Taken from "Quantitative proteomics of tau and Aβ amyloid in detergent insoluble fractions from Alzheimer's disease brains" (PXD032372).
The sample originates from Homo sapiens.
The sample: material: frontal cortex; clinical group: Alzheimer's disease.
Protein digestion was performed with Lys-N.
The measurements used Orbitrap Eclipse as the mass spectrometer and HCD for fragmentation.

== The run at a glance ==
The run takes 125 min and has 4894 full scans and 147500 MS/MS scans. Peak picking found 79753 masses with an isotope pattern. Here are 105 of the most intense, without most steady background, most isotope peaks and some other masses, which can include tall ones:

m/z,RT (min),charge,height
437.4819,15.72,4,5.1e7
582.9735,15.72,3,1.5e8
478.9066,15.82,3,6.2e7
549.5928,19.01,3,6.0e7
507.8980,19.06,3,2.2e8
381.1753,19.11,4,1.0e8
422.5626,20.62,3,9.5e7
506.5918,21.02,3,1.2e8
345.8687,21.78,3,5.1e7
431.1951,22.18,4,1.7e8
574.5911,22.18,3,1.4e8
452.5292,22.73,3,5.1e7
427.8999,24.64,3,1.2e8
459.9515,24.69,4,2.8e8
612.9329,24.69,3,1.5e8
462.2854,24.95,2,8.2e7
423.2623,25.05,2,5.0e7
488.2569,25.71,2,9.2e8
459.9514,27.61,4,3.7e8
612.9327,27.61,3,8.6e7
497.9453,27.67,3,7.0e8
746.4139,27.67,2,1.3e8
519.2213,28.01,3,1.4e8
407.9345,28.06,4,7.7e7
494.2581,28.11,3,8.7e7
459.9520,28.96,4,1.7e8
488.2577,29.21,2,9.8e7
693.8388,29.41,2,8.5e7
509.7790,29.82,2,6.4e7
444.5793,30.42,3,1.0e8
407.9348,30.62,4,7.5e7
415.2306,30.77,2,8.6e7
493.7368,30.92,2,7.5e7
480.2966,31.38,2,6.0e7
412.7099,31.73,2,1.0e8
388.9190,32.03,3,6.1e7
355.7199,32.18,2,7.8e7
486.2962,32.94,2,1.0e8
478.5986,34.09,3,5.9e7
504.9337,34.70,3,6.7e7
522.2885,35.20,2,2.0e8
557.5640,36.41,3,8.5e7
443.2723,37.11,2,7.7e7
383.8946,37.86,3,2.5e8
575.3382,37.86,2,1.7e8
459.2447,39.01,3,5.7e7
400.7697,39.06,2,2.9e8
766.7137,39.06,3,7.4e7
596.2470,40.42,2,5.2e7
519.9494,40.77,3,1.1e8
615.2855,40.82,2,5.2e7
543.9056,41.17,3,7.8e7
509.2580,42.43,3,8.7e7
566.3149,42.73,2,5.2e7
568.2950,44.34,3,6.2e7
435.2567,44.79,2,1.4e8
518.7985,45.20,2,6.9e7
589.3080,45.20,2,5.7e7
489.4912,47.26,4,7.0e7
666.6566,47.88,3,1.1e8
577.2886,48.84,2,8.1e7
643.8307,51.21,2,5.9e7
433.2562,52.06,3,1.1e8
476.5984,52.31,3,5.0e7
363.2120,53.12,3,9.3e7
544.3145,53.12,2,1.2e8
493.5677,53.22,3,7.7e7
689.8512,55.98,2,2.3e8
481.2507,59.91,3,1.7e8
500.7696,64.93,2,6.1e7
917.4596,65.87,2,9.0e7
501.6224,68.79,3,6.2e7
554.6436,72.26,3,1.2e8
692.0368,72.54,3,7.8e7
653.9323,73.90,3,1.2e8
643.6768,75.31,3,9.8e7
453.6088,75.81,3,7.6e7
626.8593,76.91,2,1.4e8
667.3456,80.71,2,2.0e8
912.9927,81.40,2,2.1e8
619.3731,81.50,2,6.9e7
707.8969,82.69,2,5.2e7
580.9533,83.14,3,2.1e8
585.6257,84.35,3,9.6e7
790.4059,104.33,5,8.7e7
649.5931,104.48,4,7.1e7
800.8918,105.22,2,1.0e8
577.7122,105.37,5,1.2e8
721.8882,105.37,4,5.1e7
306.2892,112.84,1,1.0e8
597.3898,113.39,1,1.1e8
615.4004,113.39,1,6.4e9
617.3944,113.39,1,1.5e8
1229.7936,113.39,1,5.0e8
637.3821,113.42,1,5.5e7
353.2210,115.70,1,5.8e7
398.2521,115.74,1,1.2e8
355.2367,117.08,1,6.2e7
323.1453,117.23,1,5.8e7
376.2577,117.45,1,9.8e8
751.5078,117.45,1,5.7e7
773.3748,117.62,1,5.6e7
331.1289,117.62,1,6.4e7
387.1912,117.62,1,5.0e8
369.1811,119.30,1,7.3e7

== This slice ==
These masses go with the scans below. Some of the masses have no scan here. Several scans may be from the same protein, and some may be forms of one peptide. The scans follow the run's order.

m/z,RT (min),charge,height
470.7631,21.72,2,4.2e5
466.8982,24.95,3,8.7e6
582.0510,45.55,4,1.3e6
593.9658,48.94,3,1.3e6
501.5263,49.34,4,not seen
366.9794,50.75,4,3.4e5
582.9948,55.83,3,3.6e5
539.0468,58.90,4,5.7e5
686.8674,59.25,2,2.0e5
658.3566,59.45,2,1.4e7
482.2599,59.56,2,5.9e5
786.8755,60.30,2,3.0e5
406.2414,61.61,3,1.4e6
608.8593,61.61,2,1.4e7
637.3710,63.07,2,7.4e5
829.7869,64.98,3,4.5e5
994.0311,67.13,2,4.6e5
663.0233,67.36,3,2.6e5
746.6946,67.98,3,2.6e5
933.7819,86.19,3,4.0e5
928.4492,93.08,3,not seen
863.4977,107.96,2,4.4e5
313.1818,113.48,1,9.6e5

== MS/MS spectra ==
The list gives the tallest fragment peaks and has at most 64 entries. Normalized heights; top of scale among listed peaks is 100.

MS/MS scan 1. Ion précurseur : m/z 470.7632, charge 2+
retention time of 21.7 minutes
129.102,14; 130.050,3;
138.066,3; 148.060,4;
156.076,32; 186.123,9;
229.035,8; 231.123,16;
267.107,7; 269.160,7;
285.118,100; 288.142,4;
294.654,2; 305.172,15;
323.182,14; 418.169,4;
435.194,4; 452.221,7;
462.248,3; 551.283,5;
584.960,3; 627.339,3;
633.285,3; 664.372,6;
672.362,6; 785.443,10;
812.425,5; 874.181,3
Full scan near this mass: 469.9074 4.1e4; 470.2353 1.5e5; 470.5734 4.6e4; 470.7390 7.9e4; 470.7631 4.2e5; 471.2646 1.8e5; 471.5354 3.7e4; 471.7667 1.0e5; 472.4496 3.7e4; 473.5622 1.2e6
ID: KGQSSLALH 99%
Source protein: Ras-related protein Ral-B (RALB, P11234)
Annotated peaks: 138.066 y1-H2O | 156.076 y1 | 186.123 b2 | 269.160 y2 | 305.172 y6-H2O(2+) | 462.248 p-NH3(2+) | 627.339 y6 | 672.362 b7 | 785.443 b8 | 812.425 y8

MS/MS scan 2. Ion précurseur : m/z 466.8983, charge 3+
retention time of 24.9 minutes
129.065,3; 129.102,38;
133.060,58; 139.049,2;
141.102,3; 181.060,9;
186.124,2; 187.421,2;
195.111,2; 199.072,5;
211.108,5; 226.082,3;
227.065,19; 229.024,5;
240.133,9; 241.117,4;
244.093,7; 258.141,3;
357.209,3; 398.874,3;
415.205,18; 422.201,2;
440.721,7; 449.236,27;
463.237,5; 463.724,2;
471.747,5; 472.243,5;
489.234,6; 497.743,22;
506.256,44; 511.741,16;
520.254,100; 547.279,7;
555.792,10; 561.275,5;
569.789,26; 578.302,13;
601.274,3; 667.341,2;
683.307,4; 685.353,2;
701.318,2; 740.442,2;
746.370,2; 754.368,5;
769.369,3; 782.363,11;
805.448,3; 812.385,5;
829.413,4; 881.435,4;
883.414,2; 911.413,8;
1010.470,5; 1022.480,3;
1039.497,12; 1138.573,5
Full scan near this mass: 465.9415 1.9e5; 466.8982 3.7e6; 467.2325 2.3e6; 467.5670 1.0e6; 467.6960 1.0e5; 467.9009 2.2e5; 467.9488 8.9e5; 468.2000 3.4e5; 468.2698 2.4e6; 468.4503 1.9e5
ID: no peptide assigned

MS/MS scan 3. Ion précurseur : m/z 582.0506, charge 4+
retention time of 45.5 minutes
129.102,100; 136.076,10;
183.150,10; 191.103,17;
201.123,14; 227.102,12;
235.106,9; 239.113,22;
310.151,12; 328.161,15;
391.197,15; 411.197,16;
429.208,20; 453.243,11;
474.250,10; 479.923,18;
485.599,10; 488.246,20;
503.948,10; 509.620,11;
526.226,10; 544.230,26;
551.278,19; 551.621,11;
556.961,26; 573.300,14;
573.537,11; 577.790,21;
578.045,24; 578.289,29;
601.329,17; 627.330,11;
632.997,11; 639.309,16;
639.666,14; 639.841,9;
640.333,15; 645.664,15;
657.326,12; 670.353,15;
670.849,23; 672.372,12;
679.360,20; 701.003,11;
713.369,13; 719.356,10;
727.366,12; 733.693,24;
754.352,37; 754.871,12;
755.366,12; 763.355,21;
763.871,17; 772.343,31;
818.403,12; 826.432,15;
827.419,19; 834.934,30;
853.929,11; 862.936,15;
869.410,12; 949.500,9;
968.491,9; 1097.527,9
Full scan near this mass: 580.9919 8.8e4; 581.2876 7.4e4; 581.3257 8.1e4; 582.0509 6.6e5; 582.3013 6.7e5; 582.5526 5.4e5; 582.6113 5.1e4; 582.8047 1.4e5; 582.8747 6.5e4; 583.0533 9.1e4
ID: KDFPIAKGERQSPVDIDTHTA 99%
Source protein: Carbonic anhydrase 2 (CA2, P00918)
Annotated peaks: 191.103 y2 | 227.102 b2-NH3 | 239.113 internal-TH | 310.151 y3-H2O | 328.161 y3 | 391.197 b3 | 411.197 y4-H2O | 429.208 y4 | 453.243 b12(3+) | 485.599 b13(3+) | 488.246 b4 | 526.226 y5-H2O | 544.230 y5 | 556.961 b15(3+) | 577.790 p-NH3(4+) | 578.045 p-NH3(4+) M+1 | 601.329 b5 | 627.330 b11-NH3(2+) | 632.997 b17(3+) | 639.309 y6-H2O | 645.664 y18(3+) | 657.326 y6 | 670.353 b12-H2O(2+) | 670.849 b12-NH3(2+) | 672.372 b6 | 679.360 b12(2+) | 754.352 y14-H2O(2+) | 763.355 y14(2+) | 772.343 y7 | 818.403 y15-H2O(2+) | 826.432 b15-NH3(2+) | 827.419 y15(2+) | 834.934 b15(2+) | 853.929 y16-H2O(2+) | 862.936 y16(2+)

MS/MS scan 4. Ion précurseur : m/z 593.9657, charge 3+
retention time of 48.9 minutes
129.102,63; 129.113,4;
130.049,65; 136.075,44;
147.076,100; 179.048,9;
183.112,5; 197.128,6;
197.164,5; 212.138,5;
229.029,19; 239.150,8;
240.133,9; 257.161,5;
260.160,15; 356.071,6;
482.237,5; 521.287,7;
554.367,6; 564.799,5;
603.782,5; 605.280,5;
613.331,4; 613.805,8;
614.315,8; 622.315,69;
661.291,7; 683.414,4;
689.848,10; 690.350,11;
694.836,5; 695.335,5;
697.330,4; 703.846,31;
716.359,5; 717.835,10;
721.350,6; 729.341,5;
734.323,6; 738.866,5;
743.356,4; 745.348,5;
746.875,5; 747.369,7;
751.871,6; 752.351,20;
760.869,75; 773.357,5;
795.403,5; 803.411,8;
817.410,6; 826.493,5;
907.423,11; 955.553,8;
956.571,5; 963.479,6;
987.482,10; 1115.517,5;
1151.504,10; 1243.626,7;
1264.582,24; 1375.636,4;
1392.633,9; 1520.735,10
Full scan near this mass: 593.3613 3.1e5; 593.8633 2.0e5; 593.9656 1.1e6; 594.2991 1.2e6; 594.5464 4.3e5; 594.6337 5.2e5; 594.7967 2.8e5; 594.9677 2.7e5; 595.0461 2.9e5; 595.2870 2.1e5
ID: KQLEDGRTLSDYNIQ 99%
Source protein: Ubiquitin-ribosomal protein eL40 fusion protein (UBA52, P62987) (or a close relative)
Annotated peaks: 129.113 immonium R | 130.049 y1-NH3 | 136.075 immonium Y | 147.076 y1 | 239.150 b2-H2O | 240.133 b2-NH3 | 257.161 b2 | 260.160 y2 | 521.287 b9(2+) | 564.799 b10(2+) | 613.805 b11-NH3(2+) | 614.315 b5 | 622.315 b11(2+) | 694.836 b12-H2O(2+) | 695.335 b12-NH3(2+) | 703.846 b12(2+) | 751.871 b13-H2O(2+) | 752.351 b13-NH3(2+) | 760.869 b13(2+) | 817.410 b14(2+) | 1243.626 b11 | 1264.582 y11-NH3 | 1392.633 y12-H2O | 1520.735 b13

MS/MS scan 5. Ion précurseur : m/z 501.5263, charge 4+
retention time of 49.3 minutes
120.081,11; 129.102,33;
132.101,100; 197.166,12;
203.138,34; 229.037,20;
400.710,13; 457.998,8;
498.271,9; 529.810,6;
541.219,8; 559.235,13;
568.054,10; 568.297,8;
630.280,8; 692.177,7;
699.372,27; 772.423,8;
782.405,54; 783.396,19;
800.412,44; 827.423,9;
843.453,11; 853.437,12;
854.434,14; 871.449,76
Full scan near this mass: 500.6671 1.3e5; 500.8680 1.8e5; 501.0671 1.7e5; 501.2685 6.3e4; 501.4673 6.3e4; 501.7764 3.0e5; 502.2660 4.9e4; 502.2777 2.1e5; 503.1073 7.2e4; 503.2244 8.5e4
ID: KKFDPVGEILKMQDELL 75%
Source protein: Little elongation complex subunit 2 (ICE2, Q659A1), if the peptide is right
Annotated peaks: 120.081 immonium F | 129.102 b2(2+) | 132.101 y1 | 400.710 y14(4+) | 772.423 b7 | 800.412 y14(2+) | 871.449 b15-NH3(2+)

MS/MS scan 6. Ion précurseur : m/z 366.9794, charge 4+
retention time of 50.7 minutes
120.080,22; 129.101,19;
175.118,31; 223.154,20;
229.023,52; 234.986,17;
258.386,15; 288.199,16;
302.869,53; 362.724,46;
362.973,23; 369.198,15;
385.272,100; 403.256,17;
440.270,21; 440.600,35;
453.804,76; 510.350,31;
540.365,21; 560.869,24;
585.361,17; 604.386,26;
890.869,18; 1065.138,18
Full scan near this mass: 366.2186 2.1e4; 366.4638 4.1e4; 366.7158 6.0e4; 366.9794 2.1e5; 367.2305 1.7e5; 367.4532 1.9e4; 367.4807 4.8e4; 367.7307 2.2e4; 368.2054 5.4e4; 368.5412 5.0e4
ID: KESTLHLVLRLR 99%
Source protein: Ubiquitin-ribosomal protein eL40 fusion protein (UBA52, P62987) (or a close relative)
Annotated peaks: 175.118 y1 | 288.199 y2 | 302.869 y7(3+) | 362.724 p-NH3(4+) | 362.973 p-NH3(4+) M+1 | 385.272 y6(2+) | 403.256 y10(3+) | 453.804 y7(2+) | 510.350 y8(2+) | 540.365 y4-NH3 | 560.869 y9(2+) | 604.386 y10(2+)

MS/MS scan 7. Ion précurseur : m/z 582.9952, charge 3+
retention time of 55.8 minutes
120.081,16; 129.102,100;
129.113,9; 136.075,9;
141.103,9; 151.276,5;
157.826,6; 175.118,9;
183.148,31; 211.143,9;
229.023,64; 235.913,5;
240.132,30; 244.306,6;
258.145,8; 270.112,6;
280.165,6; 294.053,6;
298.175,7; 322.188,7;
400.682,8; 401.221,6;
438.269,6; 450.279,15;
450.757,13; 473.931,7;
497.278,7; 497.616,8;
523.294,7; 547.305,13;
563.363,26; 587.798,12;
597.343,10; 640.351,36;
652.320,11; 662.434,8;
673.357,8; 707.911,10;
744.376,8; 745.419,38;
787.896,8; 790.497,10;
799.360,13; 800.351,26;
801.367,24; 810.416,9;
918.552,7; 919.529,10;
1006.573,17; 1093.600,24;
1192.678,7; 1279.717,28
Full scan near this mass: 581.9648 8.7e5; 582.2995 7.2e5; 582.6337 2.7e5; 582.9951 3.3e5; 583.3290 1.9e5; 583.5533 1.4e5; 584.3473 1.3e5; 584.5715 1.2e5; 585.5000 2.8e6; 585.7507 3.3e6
ID: KEPISVSSEQVLKFR 99%
Source protein: Carbonic anhydrase 2 (CA2, P00918)
Annotated peaks: 120.081 immonium F | 129.113 immonium R | 175.118 y1 | 240.132 b2-H2O | 258.145 b2 | 280.165 internal-PIS-H2O | 298.175 internal-PIS | 322.188 y2 | 450.279 y3 | 547.305 y9(2+) | 563.363 y4 | 640.351 y11(2+) | 662.434 y5 | 745.419 y13(2+) | 790.497 y6 | 919.529 y7 | 1006.573 y8 | 1093.600 y9 | 1192.678 y10 | 1279.717 y11

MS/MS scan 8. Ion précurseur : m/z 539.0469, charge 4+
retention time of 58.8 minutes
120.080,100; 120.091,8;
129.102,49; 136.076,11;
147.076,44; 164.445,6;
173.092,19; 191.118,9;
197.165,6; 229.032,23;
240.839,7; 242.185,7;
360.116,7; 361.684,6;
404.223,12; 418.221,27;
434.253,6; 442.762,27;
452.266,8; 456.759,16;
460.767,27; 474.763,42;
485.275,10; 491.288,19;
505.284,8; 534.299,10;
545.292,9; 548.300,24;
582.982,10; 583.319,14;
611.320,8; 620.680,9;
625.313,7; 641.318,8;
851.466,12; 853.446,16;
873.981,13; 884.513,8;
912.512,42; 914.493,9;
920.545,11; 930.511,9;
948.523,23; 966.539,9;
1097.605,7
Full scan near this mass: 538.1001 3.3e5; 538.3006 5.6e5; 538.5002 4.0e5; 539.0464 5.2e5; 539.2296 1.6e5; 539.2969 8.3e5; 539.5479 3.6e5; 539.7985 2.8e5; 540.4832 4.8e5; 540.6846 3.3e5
ID: KIQDKEGIPPDQQRLIFAG 99%
Source protein: Ubiquitin-ribosomal protein eL40 fusion protein (UBA52, P62987) (or a close relative)
Annotated peaks: 120.080 immonium F | 147.076 y2 | 242.185 b2 | 456.759 b8(2+) | 485.275 b4 | 505.284 b9(2+) | 545.292 b14(3+) | 582.982 b15(3+) | 583.319 b15(3+) M+1 | 611.320 b11(2+) | 620.680 b16(3+) | 873.981 b15(2+) | 884.513 a8 | 912.512 b8 | 930.511 b16(2+)

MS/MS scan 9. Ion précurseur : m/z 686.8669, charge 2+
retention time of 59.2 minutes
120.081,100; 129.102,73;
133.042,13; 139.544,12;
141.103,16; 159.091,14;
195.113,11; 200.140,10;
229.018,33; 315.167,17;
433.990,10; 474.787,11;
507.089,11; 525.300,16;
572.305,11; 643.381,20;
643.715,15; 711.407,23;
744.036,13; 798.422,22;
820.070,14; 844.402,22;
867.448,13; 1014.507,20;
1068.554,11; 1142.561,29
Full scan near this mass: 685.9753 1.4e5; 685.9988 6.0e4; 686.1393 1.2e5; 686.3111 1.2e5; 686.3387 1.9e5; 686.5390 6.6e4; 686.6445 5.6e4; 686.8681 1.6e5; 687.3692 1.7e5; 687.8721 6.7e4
ID: KE(cam)PISVSSEQVL 65%; (cam)-KEPISVSSEQVL 5%
Source protein: Carbonic anhydrase 2 (CA2, P00918), if the peptide is right
Annotated peaks (best match): 315.167 b2 | 525.300 b4 | 711.407 b6 | 798.422 b7 | 867.448 b8-H2O | 1014.507 b9 | 1142.561 b10

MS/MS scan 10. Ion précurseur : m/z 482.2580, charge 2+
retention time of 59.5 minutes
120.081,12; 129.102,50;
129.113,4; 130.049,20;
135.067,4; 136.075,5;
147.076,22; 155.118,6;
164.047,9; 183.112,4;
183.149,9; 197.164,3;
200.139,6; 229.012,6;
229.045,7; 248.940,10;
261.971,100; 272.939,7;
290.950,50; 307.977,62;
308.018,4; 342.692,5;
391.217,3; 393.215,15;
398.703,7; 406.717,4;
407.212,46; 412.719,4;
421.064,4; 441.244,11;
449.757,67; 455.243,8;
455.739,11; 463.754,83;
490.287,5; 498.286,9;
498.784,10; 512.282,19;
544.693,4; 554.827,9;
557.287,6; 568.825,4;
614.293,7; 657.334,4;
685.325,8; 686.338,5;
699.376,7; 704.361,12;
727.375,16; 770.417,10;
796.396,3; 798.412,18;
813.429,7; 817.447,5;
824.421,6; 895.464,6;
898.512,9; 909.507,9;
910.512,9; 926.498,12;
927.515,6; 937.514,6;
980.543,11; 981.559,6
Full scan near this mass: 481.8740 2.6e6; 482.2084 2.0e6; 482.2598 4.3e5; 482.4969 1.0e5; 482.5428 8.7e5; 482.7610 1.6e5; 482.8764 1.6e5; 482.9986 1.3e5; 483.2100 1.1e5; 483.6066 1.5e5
ID: unknown

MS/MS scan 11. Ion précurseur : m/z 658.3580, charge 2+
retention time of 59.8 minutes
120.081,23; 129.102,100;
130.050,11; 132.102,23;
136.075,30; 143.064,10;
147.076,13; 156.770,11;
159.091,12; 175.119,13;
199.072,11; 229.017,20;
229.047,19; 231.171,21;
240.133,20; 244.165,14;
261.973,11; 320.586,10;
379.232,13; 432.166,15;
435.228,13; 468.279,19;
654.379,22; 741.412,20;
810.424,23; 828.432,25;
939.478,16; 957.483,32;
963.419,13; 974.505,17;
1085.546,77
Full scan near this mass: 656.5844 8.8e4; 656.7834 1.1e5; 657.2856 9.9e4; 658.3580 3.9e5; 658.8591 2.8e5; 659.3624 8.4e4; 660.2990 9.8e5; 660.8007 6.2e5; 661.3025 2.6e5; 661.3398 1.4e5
ID: KEPISVSSEQVL 99%
Source protein: Carbonic anhydrase 2 (CA2, P00918)
Annotated peaks: 132.102 y1 | 231.171 y2 | 240.133 b2-H2O | 468.279 b4 | 654.379 b6 | 741.412 b7 | 810.424 b8-H2O | 939.478 b9-H2O | 957.483 b9 | 1085.546 b10

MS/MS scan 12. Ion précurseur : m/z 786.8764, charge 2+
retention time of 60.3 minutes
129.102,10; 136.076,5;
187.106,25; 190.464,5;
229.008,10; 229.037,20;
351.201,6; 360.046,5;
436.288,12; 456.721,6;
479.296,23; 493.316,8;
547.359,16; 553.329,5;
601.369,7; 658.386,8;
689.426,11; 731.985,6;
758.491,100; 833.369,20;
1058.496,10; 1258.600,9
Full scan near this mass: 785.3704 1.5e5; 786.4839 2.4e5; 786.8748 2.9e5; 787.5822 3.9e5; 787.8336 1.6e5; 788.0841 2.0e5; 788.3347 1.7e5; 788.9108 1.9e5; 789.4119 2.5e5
ID: KMADC(cam)GGLPQISQPA 90%
Source protein: Protein NDRG1 (NDRG1, Q92597)
Annotated peaks: 187.106 y2 | 833.369 b8 | 1058.496 b10 | 1258.600 b12

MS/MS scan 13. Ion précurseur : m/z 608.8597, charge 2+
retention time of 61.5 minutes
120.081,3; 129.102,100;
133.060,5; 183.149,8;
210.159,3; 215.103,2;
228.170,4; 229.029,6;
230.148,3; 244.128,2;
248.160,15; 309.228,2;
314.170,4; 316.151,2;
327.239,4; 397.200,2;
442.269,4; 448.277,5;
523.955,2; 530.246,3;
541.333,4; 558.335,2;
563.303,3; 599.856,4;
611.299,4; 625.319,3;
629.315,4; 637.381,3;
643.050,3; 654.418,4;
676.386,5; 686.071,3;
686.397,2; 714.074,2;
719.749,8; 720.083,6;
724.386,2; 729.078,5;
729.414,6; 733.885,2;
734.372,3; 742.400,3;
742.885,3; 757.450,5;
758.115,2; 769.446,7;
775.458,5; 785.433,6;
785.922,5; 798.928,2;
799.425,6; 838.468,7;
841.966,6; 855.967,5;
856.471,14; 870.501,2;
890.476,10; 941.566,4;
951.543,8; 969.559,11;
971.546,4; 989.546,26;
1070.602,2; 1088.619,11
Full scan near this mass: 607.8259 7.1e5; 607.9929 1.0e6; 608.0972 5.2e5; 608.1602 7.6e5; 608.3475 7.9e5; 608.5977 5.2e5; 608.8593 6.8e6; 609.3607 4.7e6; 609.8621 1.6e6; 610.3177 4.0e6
ID: KVVDVLDSIKT 99%
Source protein: Carbonic anhydrase 2 (CA2, P00918)
Annotated peaks: 210.159 b2-H2O | 215.103 internal-VD | 228.170 b2 | 230.148 y2-H2O | 248.160 y2 | 309.228 b3-H2O | 314.170 internal-VVD | 316.151 internal-LDS | 327.239 b3 | 442.269 b4 | 448.277 y4 | 541.333 b5 | 563.303 y5 | 599.856 p-H2O(2+) | 654.418 b6 | 676.386 y6 | 757.450 y7-H2O | 769.446 b7 | 775.458 y7 | 838.468 b8-H2O | 856.471 b8 | 890.476 y8 | 941.566 a9 | 951.543 b9-H2O | 969.559 b9 | 971.546 y9-H2O | 989.546 y9 | 1070.602 y10-H2O | 1088.619 y10

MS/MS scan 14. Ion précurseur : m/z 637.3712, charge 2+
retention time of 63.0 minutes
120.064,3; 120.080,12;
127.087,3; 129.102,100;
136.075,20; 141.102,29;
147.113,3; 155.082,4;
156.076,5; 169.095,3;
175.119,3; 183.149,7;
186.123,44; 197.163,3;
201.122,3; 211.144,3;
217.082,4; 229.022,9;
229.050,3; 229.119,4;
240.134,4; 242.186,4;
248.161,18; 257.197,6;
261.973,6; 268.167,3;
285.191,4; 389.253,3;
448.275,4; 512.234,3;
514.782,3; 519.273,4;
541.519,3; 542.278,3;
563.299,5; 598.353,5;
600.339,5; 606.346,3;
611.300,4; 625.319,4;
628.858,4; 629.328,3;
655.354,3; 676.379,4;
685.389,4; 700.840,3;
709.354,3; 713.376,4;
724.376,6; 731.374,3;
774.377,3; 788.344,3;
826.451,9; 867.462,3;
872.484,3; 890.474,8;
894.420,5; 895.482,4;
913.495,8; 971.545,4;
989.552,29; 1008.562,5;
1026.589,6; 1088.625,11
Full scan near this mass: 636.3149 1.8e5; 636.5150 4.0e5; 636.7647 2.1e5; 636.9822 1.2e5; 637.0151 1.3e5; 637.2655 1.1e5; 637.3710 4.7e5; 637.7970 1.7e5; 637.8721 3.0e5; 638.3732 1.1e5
Relative to scan 13, the neutral mass is about 57.02 Da heavier. Recurring here: scan 13's y2, y4, y5, y6, y8, y9 and y10. Shifted by that mass: scan 13's b2 to 285.191, b5 to 598.353, b7 to 826.451, b8 to 913.495, b9 to 1026.589.
ID: (cam)-KVVDVLDSIKT 55%; K(cam)VVDVLDSIKT 30%
Source protein: Carbonic anhydrase 2 (CA2, P00918)
Annotated peaks (best match): 120.064 y1 | 186.123 b1 | 248.161 y2 | 257.197 a2 | 268.167 b2-NH3 | 285.191 b2 | 448.275 y4 | 563.299 y5 | 598.353 b5 | 628.858 p-NH3(2+) | 676.379 y6 | 826.451 b7 | 872.484 y8-H2O | 890.474 y8 | 895.482 b8-H2O | 913.495 b8 | 971.545 y9-H2O | 989.552 y9 | 1008.562 b9-H2O | 1026.589 b9 | 1088.625 y10

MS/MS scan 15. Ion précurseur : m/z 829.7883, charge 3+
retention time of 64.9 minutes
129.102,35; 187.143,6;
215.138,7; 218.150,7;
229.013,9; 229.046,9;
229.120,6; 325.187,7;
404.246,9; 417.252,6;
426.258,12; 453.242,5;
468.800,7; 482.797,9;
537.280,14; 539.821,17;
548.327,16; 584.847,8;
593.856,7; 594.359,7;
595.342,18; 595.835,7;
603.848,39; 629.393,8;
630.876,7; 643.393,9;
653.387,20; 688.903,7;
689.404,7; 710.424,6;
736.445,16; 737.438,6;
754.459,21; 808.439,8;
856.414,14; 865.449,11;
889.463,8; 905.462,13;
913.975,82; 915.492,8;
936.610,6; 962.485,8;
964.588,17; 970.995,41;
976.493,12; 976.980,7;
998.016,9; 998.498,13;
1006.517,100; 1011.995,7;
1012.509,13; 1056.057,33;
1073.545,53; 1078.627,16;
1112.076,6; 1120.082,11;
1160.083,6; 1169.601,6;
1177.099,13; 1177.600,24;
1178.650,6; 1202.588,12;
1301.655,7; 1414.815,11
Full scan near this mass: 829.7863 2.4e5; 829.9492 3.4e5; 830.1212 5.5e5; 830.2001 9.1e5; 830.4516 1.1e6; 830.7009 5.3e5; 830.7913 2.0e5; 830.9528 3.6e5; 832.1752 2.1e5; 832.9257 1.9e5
ID: KTLTGKTITLEVEPSDTIENVKA 90%
Source protein: Ubiquitin-ribosomal protein eL40 fusion protein (UBA52, P62987) (or a close relative)
Annotated peaks: 218.150 y2 | 537.280 y10(2+) | 584.847 b11-H2O(2+) | 593.856 b11(2+) | 594.359 b11(2+) M+1 | 629.393 b6 | 643.393 b12(2+) | 889.463 y8 | 976.493 y9 | 1073.545 y10 | 1202.588 y11 | 1301.655 y12 | 1414.815 b13

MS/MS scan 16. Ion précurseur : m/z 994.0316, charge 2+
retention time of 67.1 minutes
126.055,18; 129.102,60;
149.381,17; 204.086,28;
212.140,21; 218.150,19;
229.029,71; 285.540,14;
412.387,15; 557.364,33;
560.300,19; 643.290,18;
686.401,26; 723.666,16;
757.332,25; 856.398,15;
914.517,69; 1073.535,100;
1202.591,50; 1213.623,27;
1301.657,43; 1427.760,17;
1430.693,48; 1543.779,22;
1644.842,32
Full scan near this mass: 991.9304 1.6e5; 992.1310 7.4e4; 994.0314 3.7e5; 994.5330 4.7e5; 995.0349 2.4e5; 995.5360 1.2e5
Relative to scan 15, the neutral mass is about 500.29 Da lighter. The peaks in common include that scan's y2, y10, y11 and y12. Shifted by that mass: scan 15's b13 to 914.517 (b8 here).
ID: KTITLEVEPSDTIENVKA 99%
Source protein: Ubiquitin-ribosomal protein eL40 fusion protein (UBA52, P62987) (or a close relative)
Annotated peaks: 212.140 b2-H2O | 218.150 y2 | 557.364 b5 | 560.300 y5 | 643.290 internal-PSDTIE | 686.401 b6 | 914.517 b8 | 1073.535 y10 | 1202.591 y11 | 1213.623 b11 | 1301.657 y12 | 1427.760 b13 | 1430.693 y13 | 1543.779 y14 | 1644.842 y15

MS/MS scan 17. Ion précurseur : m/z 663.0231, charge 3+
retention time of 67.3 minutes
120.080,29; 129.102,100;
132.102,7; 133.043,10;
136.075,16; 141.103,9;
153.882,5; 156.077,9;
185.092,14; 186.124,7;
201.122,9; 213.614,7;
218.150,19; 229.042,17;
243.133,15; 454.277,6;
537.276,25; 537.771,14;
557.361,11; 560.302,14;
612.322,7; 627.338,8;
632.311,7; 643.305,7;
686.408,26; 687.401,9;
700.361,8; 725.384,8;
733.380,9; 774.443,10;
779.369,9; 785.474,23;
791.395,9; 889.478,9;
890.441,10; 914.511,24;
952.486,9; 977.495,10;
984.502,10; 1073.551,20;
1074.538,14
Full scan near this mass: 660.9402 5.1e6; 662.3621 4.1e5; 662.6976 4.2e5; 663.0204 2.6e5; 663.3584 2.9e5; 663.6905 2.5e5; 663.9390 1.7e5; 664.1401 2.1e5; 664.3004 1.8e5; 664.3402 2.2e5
Same neutral mass as scan 16, in a different charge state and at about the same time. The peaks in common include that scan's b5, b6, b8, y2, y5 and y10.
ID: KTITLEVEPSDTIENVKA 90%
Source protein: Ubiquitin-ribosomal protein eL40 fusion protein (UBA52, P62987) (or a close relative)
Annotated peaks: 201.122 y2-NH3 | 218.150 y2 | 537.276 y10(2+) | 557.361 b5 | 560.302 y5 | 686.408 b6 | 774.443 y7 | 785.474 b7 | 889.478 y8 | 914.511 b8 | 1073.551 y10

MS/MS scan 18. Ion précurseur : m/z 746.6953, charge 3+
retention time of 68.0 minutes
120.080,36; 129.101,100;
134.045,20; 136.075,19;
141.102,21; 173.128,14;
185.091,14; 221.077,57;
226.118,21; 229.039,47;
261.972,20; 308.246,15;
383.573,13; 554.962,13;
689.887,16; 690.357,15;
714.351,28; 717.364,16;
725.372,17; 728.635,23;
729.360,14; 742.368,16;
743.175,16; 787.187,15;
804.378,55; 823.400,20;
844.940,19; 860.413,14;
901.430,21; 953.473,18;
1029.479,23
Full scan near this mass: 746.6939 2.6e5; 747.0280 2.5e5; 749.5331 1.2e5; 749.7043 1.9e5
ID: KDVEGSTSPQIGDKVEFSISD 90%
Source protein: Cold shock domain-containing protein E1 (CSDE1, O75534)
Annotated peaks: 120.080 immonium F | 134.045 y1 | 221.077 y2 | 226.118 b2-H2O | 804.378 b8 | 901.430 b9 | 1029.479 b10

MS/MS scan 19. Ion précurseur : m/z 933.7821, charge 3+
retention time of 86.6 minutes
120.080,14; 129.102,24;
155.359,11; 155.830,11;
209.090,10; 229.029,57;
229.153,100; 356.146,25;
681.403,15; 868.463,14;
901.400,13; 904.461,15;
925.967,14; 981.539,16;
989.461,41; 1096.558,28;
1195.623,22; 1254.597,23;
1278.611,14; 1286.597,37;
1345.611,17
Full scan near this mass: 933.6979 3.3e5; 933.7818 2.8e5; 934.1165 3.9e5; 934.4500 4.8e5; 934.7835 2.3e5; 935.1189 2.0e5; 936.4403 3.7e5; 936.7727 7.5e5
ID: KLNFNGEGEPEELM(ox)VDNWRPAQPL 90%
Source protein: Carbonic anhydrase 2 (CA2, P00918)
Annotated peaks: 120.080 immonium F | 229.153 y2 | 356.146 internal-EPE | 681.403 y6 | 901.400 b16-NH3(2+) | 981.539 y8 | 989.461 b9 | 1096.558 y9 | 1195.623 y10

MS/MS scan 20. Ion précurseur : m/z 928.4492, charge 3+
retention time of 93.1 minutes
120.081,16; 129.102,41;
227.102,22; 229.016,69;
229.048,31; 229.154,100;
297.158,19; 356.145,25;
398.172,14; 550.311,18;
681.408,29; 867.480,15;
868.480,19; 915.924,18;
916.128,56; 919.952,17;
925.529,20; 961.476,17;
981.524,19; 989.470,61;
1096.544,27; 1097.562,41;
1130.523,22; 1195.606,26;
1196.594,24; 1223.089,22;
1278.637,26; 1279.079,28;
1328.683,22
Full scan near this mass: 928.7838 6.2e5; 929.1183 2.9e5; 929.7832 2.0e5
Against scan 19, the neutral mass is about 16.00 Da lighter. The peaks in common include scan 19's b9, y2, y6, y8, y9 and y10.
ID: KLNFNGEGEPEELMVDNWRPAQPL 90%
Source protein: Carbonic anhydrase 2 (CA2, P00918)
Annotated peaks: 120.081 immonium F | 229.154 y2 | 297.158 internal-PAQ | 356.145 internal-EPE | 681.408 y6 | 867.480 y7 | 961.476 a9 | 981.524 y8 | 989.470 b9 | 1096.544 y9 | 1195.606 y10

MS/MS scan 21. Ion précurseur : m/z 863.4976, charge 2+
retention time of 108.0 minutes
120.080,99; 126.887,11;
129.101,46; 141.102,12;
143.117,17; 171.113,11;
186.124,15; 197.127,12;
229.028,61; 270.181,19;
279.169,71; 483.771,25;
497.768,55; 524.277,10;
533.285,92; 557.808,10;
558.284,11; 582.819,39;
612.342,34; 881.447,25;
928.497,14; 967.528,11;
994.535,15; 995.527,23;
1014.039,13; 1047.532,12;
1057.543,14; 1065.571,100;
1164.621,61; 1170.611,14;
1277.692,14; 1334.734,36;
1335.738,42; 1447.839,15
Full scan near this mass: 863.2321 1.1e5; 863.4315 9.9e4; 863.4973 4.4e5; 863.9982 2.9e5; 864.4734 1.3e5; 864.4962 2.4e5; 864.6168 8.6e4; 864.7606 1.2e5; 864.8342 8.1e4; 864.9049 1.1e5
ID: GKAVQQPDGLAVLGIFL 85%
Annotated peaks: 120.080 immonium F | 143.117 internal-AV-CO | 171.113 internal-AV | 186.124 b2 | 270.181 internal-VLG | 279.169 y2 | 497.768 b10(2+) | 524.277 b11-H2O(2+) | 533.285 b11(2+) | 582.819 b12(2+) | 612.342 b6 | 881.447 b9 | 994.535 b10 | 1065.571 b11 | 1164.621 b12 | 1334.734 b14 | 1335.738 b14 M+1 | 1447.839 b15

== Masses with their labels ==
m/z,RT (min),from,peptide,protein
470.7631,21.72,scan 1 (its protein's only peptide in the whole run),KGQSSLALH,RALB (rests on one peptide)
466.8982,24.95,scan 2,unlabelled,-
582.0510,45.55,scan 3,KDFPIAKGERQSPVDIDTHTA,CA2
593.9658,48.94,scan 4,KQLEDGRTLSDYNIQ,UBA52 (or a close relative)
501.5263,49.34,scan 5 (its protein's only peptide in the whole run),KKFDPVGEILKMQDELL (uncertain),"ICE2, if the peptide is right (rests on one peptide)"
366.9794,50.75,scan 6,KESTLHLVLRLR,UBA52 (or a close relative)
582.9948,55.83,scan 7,KEPISVSSEQVLKFR,CA2
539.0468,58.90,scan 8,KIQDKEGIPPDQQRLIFAG,UBA52 (or a close relative)
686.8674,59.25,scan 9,KE(cam)PISVSSEQVL (uncertain),"CA2, if the peptide is right"
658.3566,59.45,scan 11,KEPISVSSEQVL,CA2
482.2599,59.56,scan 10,unlabelled,-
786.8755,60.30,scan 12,KMADC(cam)GGLPQISQPA,NDRG1
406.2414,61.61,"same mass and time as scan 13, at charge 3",KVVDVLDSIKT,CA2
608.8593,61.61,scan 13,KVVDVLDSIKT,CA2
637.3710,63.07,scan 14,(cam)-KVVDVLDSIKT (site uncertain),CA2
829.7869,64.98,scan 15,KTLTGKTITLEVEPSDTIENVKA,UBA52 (or a close relative)
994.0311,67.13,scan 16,KTITLEVEPSDTIENVKA,UBA52 (or a close relative)
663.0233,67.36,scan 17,KTITLEVEPSDTIENVKA,UBA52 (or a close relative)
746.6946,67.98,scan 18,KDVEGSTSPQIGDKVEFSISD,CSDE1
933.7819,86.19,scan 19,KLNFNGEGEPEELM(ox)VDNWRPAQPL,CA2
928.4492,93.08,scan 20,KLNFNGEGEPEELMVDNWRPAQPL,CA2
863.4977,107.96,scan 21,GKAVQQPDGLAVLGIFL,-
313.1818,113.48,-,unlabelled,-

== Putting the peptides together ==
- Scans 3, 7, 11, 13, 14, 19 and 20: 5 peptides of Carbonic anhydrase 2 (CA2, P00918). These scans cover residues 18-38, 158-168 and 212-250 of its 260 residues. Scan 9 may belong here too.
- Scans 4, 6, 8, 15, 16 and 17: 5 peptides of Ubiquitin-ribosomal protein eL40 fusion protein (UBA52, P62987). These scans cover residues 6-74 of its 128 residues. Each could also come from a close relative.